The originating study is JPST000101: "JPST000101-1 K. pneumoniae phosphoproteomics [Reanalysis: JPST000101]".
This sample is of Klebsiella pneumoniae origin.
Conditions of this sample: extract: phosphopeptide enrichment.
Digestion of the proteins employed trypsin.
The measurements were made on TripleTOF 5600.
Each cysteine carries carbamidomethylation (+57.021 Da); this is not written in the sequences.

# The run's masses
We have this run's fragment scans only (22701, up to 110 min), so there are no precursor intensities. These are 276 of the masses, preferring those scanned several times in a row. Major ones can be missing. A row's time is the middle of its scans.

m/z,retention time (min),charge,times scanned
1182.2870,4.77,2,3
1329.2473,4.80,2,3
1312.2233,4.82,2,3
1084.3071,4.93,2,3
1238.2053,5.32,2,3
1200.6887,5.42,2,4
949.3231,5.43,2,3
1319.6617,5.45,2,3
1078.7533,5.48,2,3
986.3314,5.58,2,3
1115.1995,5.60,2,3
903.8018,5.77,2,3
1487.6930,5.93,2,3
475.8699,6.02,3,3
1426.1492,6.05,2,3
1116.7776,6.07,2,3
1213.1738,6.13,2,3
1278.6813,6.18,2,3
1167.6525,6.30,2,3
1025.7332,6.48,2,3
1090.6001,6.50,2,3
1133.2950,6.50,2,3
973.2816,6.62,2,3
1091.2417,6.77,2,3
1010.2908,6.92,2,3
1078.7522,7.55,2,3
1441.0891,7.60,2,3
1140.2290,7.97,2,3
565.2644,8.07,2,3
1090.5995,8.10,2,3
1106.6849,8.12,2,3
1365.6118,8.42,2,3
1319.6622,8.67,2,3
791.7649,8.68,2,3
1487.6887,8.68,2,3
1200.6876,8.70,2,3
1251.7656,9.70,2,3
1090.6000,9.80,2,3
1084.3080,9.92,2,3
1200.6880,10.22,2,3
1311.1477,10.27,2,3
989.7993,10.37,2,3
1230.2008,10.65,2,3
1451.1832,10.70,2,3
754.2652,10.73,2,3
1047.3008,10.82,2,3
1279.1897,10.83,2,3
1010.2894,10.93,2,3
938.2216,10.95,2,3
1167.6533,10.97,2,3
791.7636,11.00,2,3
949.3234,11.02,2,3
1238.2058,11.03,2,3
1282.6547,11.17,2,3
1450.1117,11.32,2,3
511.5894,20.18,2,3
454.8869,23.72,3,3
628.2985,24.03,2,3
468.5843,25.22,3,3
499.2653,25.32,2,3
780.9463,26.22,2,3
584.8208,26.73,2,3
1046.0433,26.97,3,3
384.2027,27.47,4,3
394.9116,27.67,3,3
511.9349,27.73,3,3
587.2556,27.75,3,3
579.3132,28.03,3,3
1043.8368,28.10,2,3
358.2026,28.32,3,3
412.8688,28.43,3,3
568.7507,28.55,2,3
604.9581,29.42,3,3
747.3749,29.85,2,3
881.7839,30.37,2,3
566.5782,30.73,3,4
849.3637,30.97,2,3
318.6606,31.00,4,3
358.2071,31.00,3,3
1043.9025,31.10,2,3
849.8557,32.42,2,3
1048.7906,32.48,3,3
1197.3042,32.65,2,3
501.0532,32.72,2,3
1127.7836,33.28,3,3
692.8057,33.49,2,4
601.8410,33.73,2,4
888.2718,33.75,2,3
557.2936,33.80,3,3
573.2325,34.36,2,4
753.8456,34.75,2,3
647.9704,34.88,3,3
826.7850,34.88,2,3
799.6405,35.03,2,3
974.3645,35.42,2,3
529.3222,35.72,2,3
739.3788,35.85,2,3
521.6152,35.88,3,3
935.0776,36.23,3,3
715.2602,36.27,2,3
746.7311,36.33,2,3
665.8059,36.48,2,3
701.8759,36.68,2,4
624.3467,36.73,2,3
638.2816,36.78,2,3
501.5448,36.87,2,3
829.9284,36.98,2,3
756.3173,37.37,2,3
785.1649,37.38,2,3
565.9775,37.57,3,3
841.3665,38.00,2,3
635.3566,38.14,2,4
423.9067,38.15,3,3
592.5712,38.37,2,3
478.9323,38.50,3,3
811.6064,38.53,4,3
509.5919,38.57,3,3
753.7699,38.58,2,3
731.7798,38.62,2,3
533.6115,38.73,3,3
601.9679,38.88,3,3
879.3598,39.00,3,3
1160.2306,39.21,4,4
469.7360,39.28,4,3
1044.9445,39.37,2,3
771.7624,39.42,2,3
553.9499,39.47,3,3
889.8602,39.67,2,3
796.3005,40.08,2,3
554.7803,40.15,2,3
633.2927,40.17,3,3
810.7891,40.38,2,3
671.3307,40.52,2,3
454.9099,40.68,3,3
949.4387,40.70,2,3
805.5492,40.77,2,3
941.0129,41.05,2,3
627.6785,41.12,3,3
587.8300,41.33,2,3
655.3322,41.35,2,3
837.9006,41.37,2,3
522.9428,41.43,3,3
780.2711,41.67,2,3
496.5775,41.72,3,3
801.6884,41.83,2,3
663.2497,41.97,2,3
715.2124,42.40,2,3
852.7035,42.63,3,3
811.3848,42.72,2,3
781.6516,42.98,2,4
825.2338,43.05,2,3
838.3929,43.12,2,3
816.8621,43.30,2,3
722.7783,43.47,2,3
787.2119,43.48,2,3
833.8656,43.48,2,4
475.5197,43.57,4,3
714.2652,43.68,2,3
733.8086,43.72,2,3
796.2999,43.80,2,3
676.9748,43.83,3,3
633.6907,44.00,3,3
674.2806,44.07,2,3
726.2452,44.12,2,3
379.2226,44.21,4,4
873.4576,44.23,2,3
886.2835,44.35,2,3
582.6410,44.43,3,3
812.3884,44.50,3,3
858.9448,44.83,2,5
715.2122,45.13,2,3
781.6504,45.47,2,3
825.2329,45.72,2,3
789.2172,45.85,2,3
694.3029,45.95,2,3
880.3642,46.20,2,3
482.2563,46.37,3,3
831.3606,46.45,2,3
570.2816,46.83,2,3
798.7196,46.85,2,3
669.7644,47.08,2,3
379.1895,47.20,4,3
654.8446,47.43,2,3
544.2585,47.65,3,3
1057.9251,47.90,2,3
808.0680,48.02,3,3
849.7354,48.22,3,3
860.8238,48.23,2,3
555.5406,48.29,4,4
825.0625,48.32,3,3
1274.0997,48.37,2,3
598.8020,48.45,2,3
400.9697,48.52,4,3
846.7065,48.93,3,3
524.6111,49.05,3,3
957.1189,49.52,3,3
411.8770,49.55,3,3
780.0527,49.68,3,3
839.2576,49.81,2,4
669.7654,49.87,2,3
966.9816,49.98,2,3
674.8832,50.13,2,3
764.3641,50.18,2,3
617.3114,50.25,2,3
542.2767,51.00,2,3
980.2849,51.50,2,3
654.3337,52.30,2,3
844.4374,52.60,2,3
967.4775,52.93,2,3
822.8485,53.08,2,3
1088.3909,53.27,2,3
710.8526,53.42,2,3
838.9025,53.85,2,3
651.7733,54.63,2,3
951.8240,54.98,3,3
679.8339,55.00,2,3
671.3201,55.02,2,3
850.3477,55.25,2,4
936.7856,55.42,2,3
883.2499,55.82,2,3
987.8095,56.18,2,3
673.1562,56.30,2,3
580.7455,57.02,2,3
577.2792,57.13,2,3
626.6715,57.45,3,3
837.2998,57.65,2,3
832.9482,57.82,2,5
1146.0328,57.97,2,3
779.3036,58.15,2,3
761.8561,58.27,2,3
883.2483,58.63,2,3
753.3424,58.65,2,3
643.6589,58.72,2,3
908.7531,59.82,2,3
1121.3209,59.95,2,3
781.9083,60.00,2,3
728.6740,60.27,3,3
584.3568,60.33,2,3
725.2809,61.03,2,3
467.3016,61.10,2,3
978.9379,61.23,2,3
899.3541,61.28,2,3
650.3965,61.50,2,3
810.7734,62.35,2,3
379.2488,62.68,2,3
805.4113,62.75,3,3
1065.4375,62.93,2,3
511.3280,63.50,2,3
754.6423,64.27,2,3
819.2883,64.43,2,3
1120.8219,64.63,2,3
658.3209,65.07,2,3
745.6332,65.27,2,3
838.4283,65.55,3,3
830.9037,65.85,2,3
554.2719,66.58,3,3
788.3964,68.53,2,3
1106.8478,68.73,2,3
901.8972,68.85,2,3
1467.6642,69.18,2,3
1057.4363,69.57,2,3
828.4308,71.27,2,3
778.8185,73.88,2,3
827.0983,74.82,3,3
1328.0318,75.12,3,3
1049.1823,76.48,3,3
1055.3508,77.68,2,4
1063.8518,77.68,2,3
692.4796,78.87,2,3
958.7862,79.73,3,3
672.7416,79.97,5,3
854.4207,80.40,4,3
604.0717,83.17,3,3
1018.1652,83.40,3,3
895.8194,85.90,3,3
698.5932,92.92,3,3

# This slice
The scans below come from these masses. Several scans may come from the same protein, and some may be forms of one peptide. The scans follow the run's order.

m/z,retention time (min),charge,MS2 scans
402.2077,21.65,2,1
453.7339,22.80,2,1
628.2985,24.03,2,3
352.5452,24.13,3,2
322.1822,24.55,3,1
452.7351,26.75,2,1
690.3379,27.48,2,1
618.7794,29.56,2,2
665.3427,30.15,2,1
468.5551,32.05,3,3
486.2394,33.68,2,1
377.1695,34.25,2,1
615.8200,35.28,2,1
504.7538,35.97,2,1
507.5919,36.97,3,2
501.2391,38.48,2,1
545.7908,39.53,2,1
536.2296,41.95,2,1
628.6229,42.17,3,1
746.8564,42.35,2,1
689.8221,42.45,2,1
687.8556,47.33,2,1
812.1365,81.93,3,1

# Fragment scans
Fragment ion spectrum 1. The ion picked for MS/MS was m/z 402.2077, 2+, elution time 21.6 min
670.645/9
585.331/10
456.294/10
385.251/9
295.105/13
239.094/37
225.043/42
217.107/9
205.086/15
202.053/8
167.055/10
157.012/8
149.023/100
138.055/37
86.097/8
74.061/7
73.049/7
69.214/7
Peak labels: y_3 +PLR at 385.25; y_4 +A at 456.29; y_5 +E at 585.33; imm. L/I at 86.10
Peptide: AM[+15.9949]EAPLR (prob. 80%)
Source protein: Chaperonin GroEL (groEL, A6TH53), if the peptide is right

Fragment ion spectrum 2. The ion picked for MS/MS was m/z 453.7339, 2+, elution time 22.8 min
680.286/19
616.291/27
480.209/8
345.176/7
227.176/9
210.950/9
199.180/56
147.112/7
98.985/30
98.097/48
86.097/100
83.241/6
Peak labels: y_1 +K at 147.11; y_4 +AM[+15.9949]D at 480.21; y_6 +AE at 680.29; b_2 +LI at 227.18; y_3-CH4SO at 345.18; y_6-CH4SO at 616.29; a_2 at 199.18; imm. L/I at 86.10
Peptide: LIAEAM[+15.9949]DK (prob. 60%)
Source protein: Chaperonin GroEL (groEL, A6TH53), if the peptide is right

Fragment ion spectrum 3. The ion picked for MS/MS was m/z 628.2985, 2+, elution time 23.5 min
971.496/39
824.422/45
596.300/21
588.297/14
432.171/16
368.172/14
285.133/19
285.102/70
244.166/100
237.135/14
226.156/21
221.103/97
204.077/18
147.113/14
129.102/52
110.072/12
Peak labels: y_1 +K at 147.11; y_2 +P at 244.17; y_6 at 588.30; y_8 +HV at 824.42; y_9 +F at 971.50; b_2 +M[+15.9949]H at 285.10; b_3 +F at 432.17; y_1-H2O at 129.10; y_2-H2O at 226.16; b_2-CH4SO at 221.10; b_3-CH4SO at 368.17; precursor-CH4SO++ at 596.30; int(HV) at 237.14; int(HF) at 285.13; imm. H at 110.07
Peptide: M[+15.9949]HFHVAEGSPK (prob. 99%)
Source protein: Universal stress protein F (uspF, A0A377WHB3)

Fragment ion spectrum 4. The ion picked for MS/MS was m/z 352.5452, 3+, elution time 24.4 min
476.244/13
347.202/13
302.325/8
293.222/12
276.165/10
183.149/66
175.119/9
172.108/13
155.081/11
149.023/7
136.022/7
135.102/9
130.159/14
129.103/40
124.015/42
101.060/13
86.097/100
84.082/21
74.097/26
Peak labels: y_1 +R at 175.12; y_2 +T at 276.17; y_3 +A at 347.20; y_4 +E at 476.24; imm. K-NH3 at 84.08; imm. L/I at 86.10
Peptide: IKPGIAEATR (prob. 85%)
Source protein: Uncharacterized protein (A7KFS9)

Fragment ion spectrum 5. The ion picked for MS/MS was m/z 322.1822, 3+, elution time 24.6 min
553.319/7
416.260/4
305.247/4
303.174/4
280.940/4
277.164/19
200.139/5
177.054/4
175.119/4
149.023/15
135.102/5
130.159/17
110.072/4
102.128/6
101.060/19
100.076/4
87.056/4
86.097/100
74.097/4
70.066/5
Peak labels: y_1 +R at 175.12; y_2 +Q at 303.17; y_3 +L at 416.26; y_4 +H at 553.32; y_4++ at 277.16; a_1 at 87.06; a_2 at 200.14; imm. P at 70.07; imm. L/I at 86.10; imm. H at 110.07
Peptide: NISPHLQR (prob. 70%)
Source protein: UPF0227 protein KPN78578_10770 (KPN78578_10770, A6T7G7), if the peptide is right

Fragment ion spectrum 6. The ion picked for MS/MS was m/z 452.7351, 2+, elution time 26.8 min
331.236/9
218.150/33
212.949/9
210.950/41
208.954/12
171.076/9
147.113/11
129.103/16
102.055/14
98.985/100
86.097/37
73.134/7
Peak labels: y_1 +K at 147.11; y_3 +AI at 331.24; y_1-H2O at 129.10; imm. L/I at 86.10; imm. E at 102.06
Peptide: TEVEDAIK (prob. 25%)
Source protein: Alanine--glyoxylate aminotransferase family protein (IE992_04200, A0A927E187), if the peptide is right

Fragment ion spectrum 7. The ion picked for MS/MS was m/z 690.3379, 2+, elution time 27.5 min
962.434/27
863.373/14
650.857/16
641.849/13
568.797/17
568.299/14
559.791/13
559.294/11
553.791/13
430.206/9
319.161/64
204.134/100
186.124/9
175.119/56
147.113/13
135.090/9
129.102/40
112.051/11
Peak labels: y_1 +K at 147.11; y_2 +G at 204.13; y_3 +D at 319.16; b_7 at 863.37; b_8 +V at 962.43; y_1-H2O at 129.10; y_2-H2O at 186.12; b_11-H3PO4++ at 568.30; b_11-H3PO4++ isotope at 568.80
Peptide: NRSNT[+79.9663]PIVVDGK (prob. 65%); alternatively NRS[+79.9663]NTPIVVDGK (prob. 20%)
The doubt is over which residue is modified.
Source protein: Glucose-6-phosphate isomerase (pgi, A6TGT4)

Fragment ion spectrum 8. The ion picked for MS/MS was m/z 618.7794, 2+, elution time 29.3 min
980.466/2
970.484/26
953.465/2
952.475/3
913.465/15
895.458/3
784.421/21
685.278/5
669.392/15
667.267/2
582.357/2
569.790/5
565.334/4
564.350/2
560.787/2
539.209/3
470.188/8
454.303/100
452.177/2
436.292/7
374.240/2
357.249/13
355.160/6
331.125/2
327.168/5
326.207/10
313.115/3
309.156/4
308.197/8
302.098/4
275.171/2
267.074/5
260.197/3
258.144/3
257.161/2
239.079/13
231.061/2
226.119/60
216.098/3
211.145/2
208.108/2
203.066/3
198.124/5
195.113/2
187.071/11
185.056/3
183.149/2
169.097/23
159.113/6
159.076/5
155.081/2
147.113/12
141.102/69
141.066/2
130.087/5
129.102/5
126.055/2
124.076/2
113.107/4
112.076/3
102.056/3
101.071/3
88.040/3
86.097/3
Peak labels: y_1 +K at 147.11; y_2 +L at 260.20; y_3 +P at 357.25; y_4 +P at 454.30; y_5 +Q at 582.36; y_6 +S at 669.39; y_7 +D at 784.42; y_8 +E at 913.47; y_9 +G at 970.48; b_2 +S[+79.9663]V at 267.07; y_1-H2O at 129.10; y_1-NH3 at 130.09; y_4-H2O at 436.29; y_5-NH3 at 565.33; y_8-H2O at 895.46; y_9-H2O at 952.48; y_9-NH3 at 953.47; b_2-H3PO4 at 169.10; b_3-H3PO4 at 226.12; b_4-H3PO4 at 355.16; b_5-H3PO4 at 470.19; b_7-H3PO4 at 685.28; a_2 at 239.08; precursor-H3PO4++ at 569.79; int(GE-CO) at 159.08; int(PL-CO) at 183.15; int(DS-H2O) at 185.06; int(GE) at 187.07; int(PP) at 195.11; int(DS) at 203.07; int(PL) at 211.15; int(SQ) at 216.10; int(GED) at 302.10; int(PPL) at 308.20; int(DSQ-H2O) at 313.12; int(DSQ) at 331.13; imm. L/I at 86.10; imm. D at 88.04; imm. Q at 101.07; imm. E at 102.06
Peptide: S[+79.9663]VGEDSQPPLK (prob. 99%)
Source protein: TerY3 (H6U1V5)

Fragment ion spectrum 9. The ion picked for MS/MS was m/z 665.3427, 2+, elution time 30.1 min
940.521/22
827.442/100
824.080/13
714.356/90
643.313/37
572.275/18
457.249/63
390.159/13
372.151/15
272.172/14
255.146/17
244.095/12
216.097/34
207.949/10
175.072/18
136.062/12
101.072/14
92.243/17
Peak labels: y_2 +PR at 272.17; y_4 +GQ at 457.25; y_5 +D at 572.28; y_6 +A at 643.31; y_7 +A at 714.36; y_8 +L at 827.44; y_9 +I at 940.52; b_2 +SS at 175.07; b_4 +SQ at 390.16; y_2-NH3 at 255.15; b_3-H2O at 244.10; b_4-H2O at 372.15; int(SQ) at 216.10; imm. Q at 101.07
Peptide: SSSQILAADGQPR (prob. 99%)
Source protein: Mannose-6-phosphate isomerase (manA, A0A483JRT4)

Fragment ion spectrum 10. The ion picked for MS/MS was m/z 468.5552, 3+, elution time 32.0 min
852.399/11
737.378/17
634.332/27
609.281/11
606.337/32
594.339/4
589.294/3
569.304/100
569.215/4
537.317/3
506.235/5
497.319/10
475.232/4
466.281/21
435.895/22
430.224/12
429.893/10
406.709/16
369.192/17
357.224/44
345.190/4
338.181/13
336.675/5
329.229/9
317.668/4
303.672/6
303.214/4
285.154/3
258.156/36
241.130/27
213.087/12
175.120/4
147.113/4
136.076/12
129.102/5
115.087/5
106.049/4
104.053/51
Peak labels: y_1 +K at 147.11; y_2 +R at 303.21; y_3 +Y at 466.28; y_4 +A at 537.32; b_2 +TR at 258.16; b_3 +V at 357.22; b_5 +PD at 569.30; b_5++ at 285.15; y_1-H2O at 129.10; y_5-H3PO4 at 606.34; y_5-H3PO4++ at 303.67; y_6-H3PO4 at 737.38; y_6-H3PO4++ at 369.19; y_7-H3PO4 at 852.40; y_8-H3PO4++ at 475.23; b_2-NH3 at 241.13; a_3 at 329.23; precursor-H3PO4+++ at 435.90; int(PD) at 213.09; imm. M at 104.05; imm. Y at 136.08
Peptide: TRVPDMS[+79.9663]AYRK (prob. 99%)
Source protein: Leucine-responsive regulatory protein (lrp, P37424)

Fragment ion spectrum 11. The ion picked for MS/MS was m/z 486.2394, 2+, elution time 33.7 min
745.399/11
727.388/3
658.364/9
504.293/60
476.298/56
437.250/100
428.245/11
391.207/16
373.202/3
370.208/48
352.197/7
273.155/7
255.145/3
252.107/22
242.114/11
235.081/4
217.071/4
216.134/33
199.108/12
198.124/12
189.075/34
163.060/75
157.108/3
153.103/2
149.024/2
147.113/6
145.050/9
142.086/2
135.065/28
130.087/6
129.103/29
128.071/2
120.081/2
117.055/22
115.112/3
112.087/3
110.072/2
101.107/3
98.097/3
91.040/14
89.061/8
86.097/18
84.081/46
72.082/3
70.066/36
Peak labels: y_1 +K at 147.11; b_3 +RFS at 391.21; b_4 +I at 504.29; b_6 +PG at 658.36; y_1-H2O at 129.10; y_1-NH3 at 130.09; y_2-H3PO4 at 216.13; y_3-H3PO4 at 273.16; y_4-H3PO4 at 370.21; b_3-H2O at 373.20; b_7-H3PO4 at 727.39; a_4 at 476.30; precursor-H3PO4++ at 437.25; imm. P at 70.07; imm. K-NH3 at 84.08; imm. L/I at 86.10; imm. K at 101.11; imm. R-NH3 at 112.09; imm. F at 120.08
Peptide: RFSIPGS[+79.9663]K (prob. 99%)
Source protein: Large ribosomal subunit protein bL31 (rpmE, A6TGC6)

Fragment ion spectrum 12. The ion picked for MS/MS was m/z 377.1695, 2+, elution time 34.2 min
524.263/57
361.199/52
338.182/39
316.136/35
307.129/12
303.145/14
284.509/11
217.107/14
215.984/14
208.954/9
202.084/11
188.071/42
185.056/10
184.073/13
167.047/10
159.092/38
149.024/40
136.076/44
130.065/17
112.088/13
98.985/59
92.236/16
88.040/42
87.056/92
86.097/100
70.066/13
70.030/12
Peak labels: none made
Peptide: not identified

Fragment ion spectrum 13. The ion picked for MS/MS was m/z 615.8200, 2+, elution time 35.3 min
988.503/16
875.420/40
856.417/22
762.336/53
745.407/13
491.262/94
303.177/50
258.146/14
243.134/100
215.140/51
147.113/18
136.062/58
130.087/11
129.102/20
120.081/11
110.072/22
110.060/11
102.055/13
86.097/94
Peak labels: y_2 +QR at 303.18; y_6 at 762.34; y_7 +I at 875.42; y_8 +I at 988.50; b_2 +IE at 243.13; a_2 at 215.14; imm. L/I at 86.10; imm. E at 102.06
Peptide: IEIITEDNQR (prob. 80%); alternatively IELITEDNQR (prob. 10%)
I/L variants: identical fragment masses.
Source protein: Surface assembly of capsule (Q5XL56)

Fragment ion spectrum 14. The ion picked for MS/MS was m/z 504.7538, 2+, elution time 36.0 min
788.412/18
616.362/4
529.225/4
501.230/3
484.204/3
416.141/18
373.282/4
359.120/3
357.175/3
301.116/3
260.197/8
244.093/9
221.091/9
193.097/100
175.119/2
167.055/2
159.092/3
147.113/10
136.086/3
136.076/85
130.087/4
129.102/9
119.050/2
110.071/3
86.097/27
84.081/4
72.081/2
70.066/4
Peak labels: y_1 +K at 147.11; y_2 +L at 260.20; y_3 +I at 373.28; y_5 +QD at 616.36; y_7 +GD at 788.41; b_2 +GY at 221.09; y_1-H2O at 129.10; y_1-NH3 at 130.09; a_2 at 193.10; int(DQ) at 244.09; int(GDQ) at 301.12; int(QDI) at 357.18; int(DQD) at 359.12; int(GDQD) at 416.14; imm. K-NH3 at 84.08; imm. L/I at 86.10; imm. Y at 136.08
Peptide: GYGDQDILK (prob. 50%); alternatively GYGDQDLLK (prob. 50%)
I/L variants: identical fragment masses.
Source protein: Porin OmpC (FME62_07965, A0AAW9UTY2)

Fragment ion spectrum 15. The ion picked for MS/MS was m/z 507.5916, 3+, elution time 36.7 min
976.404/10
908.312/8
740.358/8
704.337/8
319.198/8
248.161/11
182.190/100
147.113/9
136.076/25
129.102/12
Peak labels: y_1 +K at 147.11; y_2 +T at 248.16; y_3 +A at 319.20; y_12++ at 704.34; b_6 at 740.36; y_1-H2O at 129.10; imm. Y at 136.08
Peptide: IDRPEEYADIATK (prob. 90%)
Source protein: UPF0227 protein KPN78578_10770 (KPN78578_10770, A6T7G7)

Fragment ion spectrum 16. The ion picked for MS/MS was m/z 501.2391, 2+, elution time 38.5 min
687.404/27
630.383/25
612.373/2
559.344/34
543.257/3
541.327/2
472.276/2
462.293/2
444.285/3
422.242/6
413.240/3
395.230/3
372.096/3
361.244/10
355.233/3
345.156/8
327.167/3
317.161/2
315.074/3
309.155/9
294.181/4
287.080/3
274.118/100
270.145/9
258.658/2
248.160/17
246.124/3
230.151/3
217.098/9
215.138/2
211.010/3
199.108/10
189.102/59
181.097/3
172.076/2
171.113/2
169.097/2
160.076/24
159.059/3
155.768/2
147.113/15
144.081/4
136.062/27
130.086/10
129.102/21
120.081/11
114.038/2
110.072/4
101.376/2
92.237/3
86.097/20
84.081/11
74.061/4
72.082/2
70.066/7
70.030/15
Peak labels: y_1 +K at 147.11; y_2 +T at 248.16; y_3 +I at 361.24; y_4 +T at 462.29; y_5 +P at 559.34; y_6 +A at 630.38; y_7 +G at 687.40; b_2 +S[+79.9663]F at 315.07; b_3 +G at 372.10; y_1-H2O at 129.10; y_1-NH3 at 130.09; y_2-H2O at 230.15; y_4-H2O at 444.29; y_6-H2O at 612.37; b_2-H3PO4 at 217.10; b_3-H3PO4 at 274.12; b_4-H3PO4 at 345.16; b_6-H3PO4 at 543.26; a_2 at 287.08; int(AP) at 169.10; int(PT-CO) at 171.11; int(PT-H2O) at 181.10; int(PT) at 199.11; int(TI) at 215.14; int(APT) at 270.15; int(GAPT) at 327.17; int(PTIT) at 413.24; imm. P at 70.07; imm. T at 74.06; imm. K-NH3 at 84.08; imm. L/I at 86.10; imm. F at 120.08
Peptide: S[+79.9663]FGAPTITK (prob. 99%)
Source protein: Chaperonin GroEL (groEL, A6TH53)

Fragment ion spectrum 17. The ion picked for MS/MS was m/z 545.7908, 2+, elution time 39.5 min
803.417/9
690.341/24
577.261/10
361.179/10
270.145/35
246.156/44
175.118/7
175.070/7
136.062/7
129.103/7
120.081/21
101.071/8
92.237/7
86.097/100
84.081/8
Peak labels: y_1 +R at 175.12; y_2 +A at 246.16; y_3 +D at 361.18; y_5 +TD at 577.26; y_6 +L at 690.34; y_7 +L at 803.42; b_2 +SS at 175.07; b_3-H2O at 270.15; imm. L/I at 86.10
Peptide: SSLLLTDDAR (prob. 99%)
Source protein: Spermidine/putrescine transport system permease protein PotC (potD, A0A377W629)

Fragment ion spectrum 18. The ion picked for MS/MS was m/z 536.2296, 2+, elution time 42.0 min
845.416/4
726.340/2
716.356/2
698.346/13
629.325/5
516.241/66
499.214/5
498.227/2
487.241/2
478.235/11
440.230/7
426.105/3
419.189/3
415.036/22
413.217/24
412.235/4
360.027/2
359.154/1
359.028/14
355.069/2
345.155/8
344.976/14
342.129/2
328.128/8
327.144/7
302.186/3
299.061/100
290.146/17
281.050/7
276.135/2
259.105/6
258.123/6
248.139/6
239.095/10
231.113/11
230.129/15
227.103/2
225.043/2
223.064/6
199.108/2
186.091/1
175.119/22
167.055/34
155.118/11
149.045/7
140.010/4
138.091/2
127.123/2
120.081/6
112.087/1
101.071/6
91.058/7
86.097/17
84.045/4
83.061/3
Peak labels: y_1 +R at 175.12; y_2 +D at 290.15; y_3 +E at 419.19; y_4 +P at 516.24; y_5 +I at 629.33; b_2 +QF at 276.14; y_4-H2O at 498.23; y_4-NH3 at 499.21; y_6-H3PO4 at 698.35; y_7-H3PO4 at 845.42; b_2-H2O at 258.12; b_2-NH3 at 259.11; b_3-H3PO4 at 345.16; b_3-NH3 at 426.11; a_1 at 101.07; a_2 at 248.14; precursor-H3PO4++ at 487.24; int(PED) at 342.13; imm. E-H2O at 84.05; imm. L/I at 86.10; imm. R-NH3 at 112.09; imm. F at 120.08
Peptide: QFS[+79.9663]IPEDR (prob. 99%)
Source protein: Universal stress protein F (uspF, A0A377WHB3)

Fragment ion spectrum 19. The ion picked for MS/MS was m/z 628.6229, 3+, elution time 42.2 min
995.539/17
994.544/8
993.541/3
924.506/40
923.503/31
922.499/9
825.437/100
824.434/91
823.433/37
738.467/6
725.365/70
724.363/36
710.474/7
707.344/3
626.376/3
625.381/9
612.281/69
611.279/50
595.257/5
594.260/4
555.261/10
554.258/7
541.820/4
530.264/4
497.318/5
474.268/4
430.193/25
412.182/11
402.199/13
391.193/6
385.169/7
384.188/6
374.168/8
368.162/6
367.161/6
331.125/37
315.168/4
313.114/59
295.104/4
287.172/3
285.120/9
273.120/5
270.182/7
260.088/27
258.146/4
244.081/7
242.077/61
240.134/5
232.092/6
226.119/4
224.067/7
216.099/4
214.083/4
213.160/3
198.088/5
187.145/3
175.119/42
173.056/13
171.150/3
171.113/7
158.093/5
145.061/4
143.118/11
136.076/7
Peak labels: y_1 +R at 175.12; y_4 +TPT at 474.27; b_2 +GI at 171.11; b_8 at 824.43; b_9 +V at 923.50; y_1-NH3 at 158.09; a_2 at 143.12; imm. Y at 136.08
Peptide: GITINTSHVEY[+79.9663]DTPTR (prob. 80%)
Source protein: Elongation factor Tu (tufA, A6TEX7), if the peptide is right

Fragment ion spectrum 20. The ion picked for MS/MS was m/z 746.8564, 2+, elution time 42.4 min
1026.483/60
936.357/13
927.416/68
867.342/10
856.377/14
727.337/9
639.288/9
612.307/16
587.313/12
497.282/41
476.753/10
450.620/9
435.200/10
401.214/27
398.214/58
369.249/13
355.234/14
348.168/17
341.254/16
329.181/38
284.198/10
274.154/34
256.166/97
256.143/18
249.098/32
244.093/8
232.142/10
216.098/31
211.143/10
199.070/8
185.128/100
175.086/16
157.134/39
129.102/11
Peak labels: y_2 +GR at 232.14; b_2 +IA at 185.13; b_3 +A at 256.17; b_4 +I at 369.25; y_4-H3PO4 at 398.21; y_5-H3PO4 at 497.28; y_6-H3PO4 at 612.31; y_7-H3PO4 at 727.34; y_8-H3PO4 at 856.38; y_8-H2O at 936.36; y_9-H3PO4 at 927.42; y_10-H3PO4 at 1026.48; a_2 at 157.13; a_4 at 341.25; int(AIV) at 284.20; int(AAIV) at 355.23
Peptide: IAAIVAEDDVPS[+79.9663]GR (prob. 99%)
Source protein: Imidazolonepropionase (hutI, A6T6K7)

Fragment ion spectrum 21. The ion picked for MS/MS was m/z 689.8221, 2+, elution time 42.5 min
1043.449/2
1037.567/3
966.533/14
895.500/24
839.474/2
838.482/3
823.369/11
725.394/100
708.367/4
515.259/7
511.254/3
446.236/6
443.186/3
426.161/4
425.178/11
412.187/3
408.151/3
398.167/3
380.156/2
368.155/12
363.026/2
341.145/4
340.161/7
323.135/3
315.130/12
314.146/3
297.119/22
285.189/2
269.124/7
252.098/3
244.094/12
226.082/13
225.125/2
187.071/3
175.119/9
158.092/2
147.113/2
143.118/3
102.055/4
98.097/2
Peak labels: y_1 +R at 175.12; y_4 +AAE at 446.24; y_7 +PLS[+79.9663] at 823.37; y_7++ at 412.19; b_2 +EN at 244.09; b_3 +A at 315.13; b_5 +AG at 443.19; y_1-NH3 at 158.09; y_5-H3PO4 at 515.26; y_7-H3PO4 at 725.39; y_8-H3PO4 at 838.48; y_9-H3PO4 at 895.50; y_10-H3PO4 at 966.53; y_11-H3PO4 at 1037.57; b_2-H2O at 226.08; b_3-H2O at 297.12; b_4-H2O at 368.16; b_5-H2O at 425.18; b_5-NH3 at 426.16; a_1 at 102.06; int(NAAG) at 314.15
Peptide: ENAAGIPLS[+79.9663]AAER (prob. 99%)
Source protein: Mannose-6-phosphate isomerase (manA, A0A483JRT4)

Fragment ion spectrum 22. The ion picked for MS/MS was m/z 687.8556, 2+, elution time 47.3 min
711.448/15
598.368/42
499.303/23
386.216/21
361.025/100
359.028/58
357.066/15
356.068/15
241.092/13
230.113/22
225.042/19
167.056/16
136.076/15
Peak labels: y_4 at 386.22; y_5 +I at 499.30; y_6 +V at 598.37; y_7 +L at 711.45; imm. Y at 136.08
Peptide: AENYDALVIPGGR (prob. 90%)
Source protein: Pfpi family intracellular protease (yhbO_2, A0A377W2Z6)

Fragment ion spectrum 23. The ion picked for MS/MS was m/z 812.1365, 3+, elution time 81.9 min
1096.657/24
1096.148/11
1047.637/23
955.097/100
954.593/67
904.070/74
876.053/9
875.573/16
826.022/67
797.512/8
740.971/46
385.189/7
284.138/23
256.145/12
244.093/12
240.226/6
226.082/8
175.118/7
Peak labels: y_1 +R at 175.12; y_15++ at 740.97; y_16++ +I at 797.51; y_17++ +G at 826.02; y_19++ +GV at 904.07; y_20++ +T at 954.59; y_21++ +W at 1047.64; y_22++ +P at 1096.15; b_2 +EN at 244.09; b_2-H2O at 226.08; int(PW-CO) at 256.15; int(PW) at 284.14; int(PWT) at 385.19; y_20++ isotope at 955.10; y_22++ isotope at 1096.66
Peptide: ENPWTGVGIGAAVGLVLGVLLSRR (prob. 90%)
Source protein: DUF883 domain-containing protein (yqjD, A6TED7)

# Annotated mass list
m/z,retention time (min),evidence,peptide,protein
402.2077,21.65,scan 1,AM[+15.9949]EAPLR (uncertain),"groEL, if the peptide is right"
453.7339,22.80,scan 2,LIAEAM[+15.9949]DK (uncertain),"groEL, if the peptide is right"
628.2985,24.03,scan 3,M[+15.9949]HFHVAEGSPK,uspF
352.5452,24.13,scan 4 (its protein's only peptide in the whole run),IKPGIAEATR,Uncharacterized protein (A7KFS9) (rests on one peptide)
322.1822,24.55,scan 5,NISPHLQR (uncertain),"KPN78578_10770, if the peptide is right"
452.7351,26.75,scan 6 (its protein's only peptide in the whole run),TEVEDAIK (only a guess),"Alanine--glyoxylate aminotransferase family protein (A0A927E187), if the peptide is right (rests on one peptide)"
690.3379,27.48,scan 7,NRSNT[+79.9663]PIVVDGK (site uncertain),pgi
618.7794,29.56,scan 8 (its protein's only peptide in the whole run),S[+79.9663]VGEDSQPPLK,TerY3 (H6U1V5) (rests on one peptide)
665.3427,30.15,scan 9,SSSQILAADGQPR,manA
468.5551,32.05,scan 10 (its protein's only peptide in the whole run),TRVPDMS[+79.9663]AYRK,lrp (rests on one peptide)
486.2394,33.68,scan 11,RFSIPGS[+79.9663]K,rpmE
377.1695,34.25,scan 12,unknown,-
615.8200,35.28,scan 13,IEIITEDNQR (I or L uncertain),Surface assembly of capsule (Q5XL56)
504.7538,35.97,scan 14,GYGDQDILK (I or L uncertain),Porin OmpC (A0AAW9UTY2)
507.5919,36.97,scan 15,IDRPEEYADIATK,KPN78578_10770
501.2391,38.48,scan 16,S[+79.9663]FGAPTITK,groEL
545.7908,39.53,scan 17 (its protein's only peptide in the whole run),SSLLLTDDAR,potD (rests on one peptide)
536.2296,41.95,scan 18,QFS[+79.9663]IPEDR,uspF
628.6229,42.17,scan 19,GITINTSHVEY[+79.9663]DTPTR (uncertain),"tufA, if the peptide is right"
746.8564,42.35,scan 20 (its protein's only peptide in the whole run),IAAIVAEDDVPS[+79.9663]GR,hutI (rests on one peptide)
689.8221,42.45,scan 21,ENAAGIPLS[+79.9663]AAER,manA
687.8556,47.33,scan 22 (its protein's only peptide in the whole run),AENYDALVIPGGR,Pfpi family intracellular protease (A0A377W2Z6) (rests on one peptide)
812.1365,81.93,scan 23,ENPWTGVGIGAAVGLVLGVLLSRR,yqjD

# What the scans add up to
- Scans 3 and 18: 2 peptides of Universal stress protein F (uspF, A0A377WHB3). These scans cover residues 78-96 of its 212 residues.
- Scans 9 and 21: 2 peptides of Mannose-6-phosphate isomerase (manA, A0A483JRT4). These scans cover residues 44-56 and 112-124 of its 392 residues.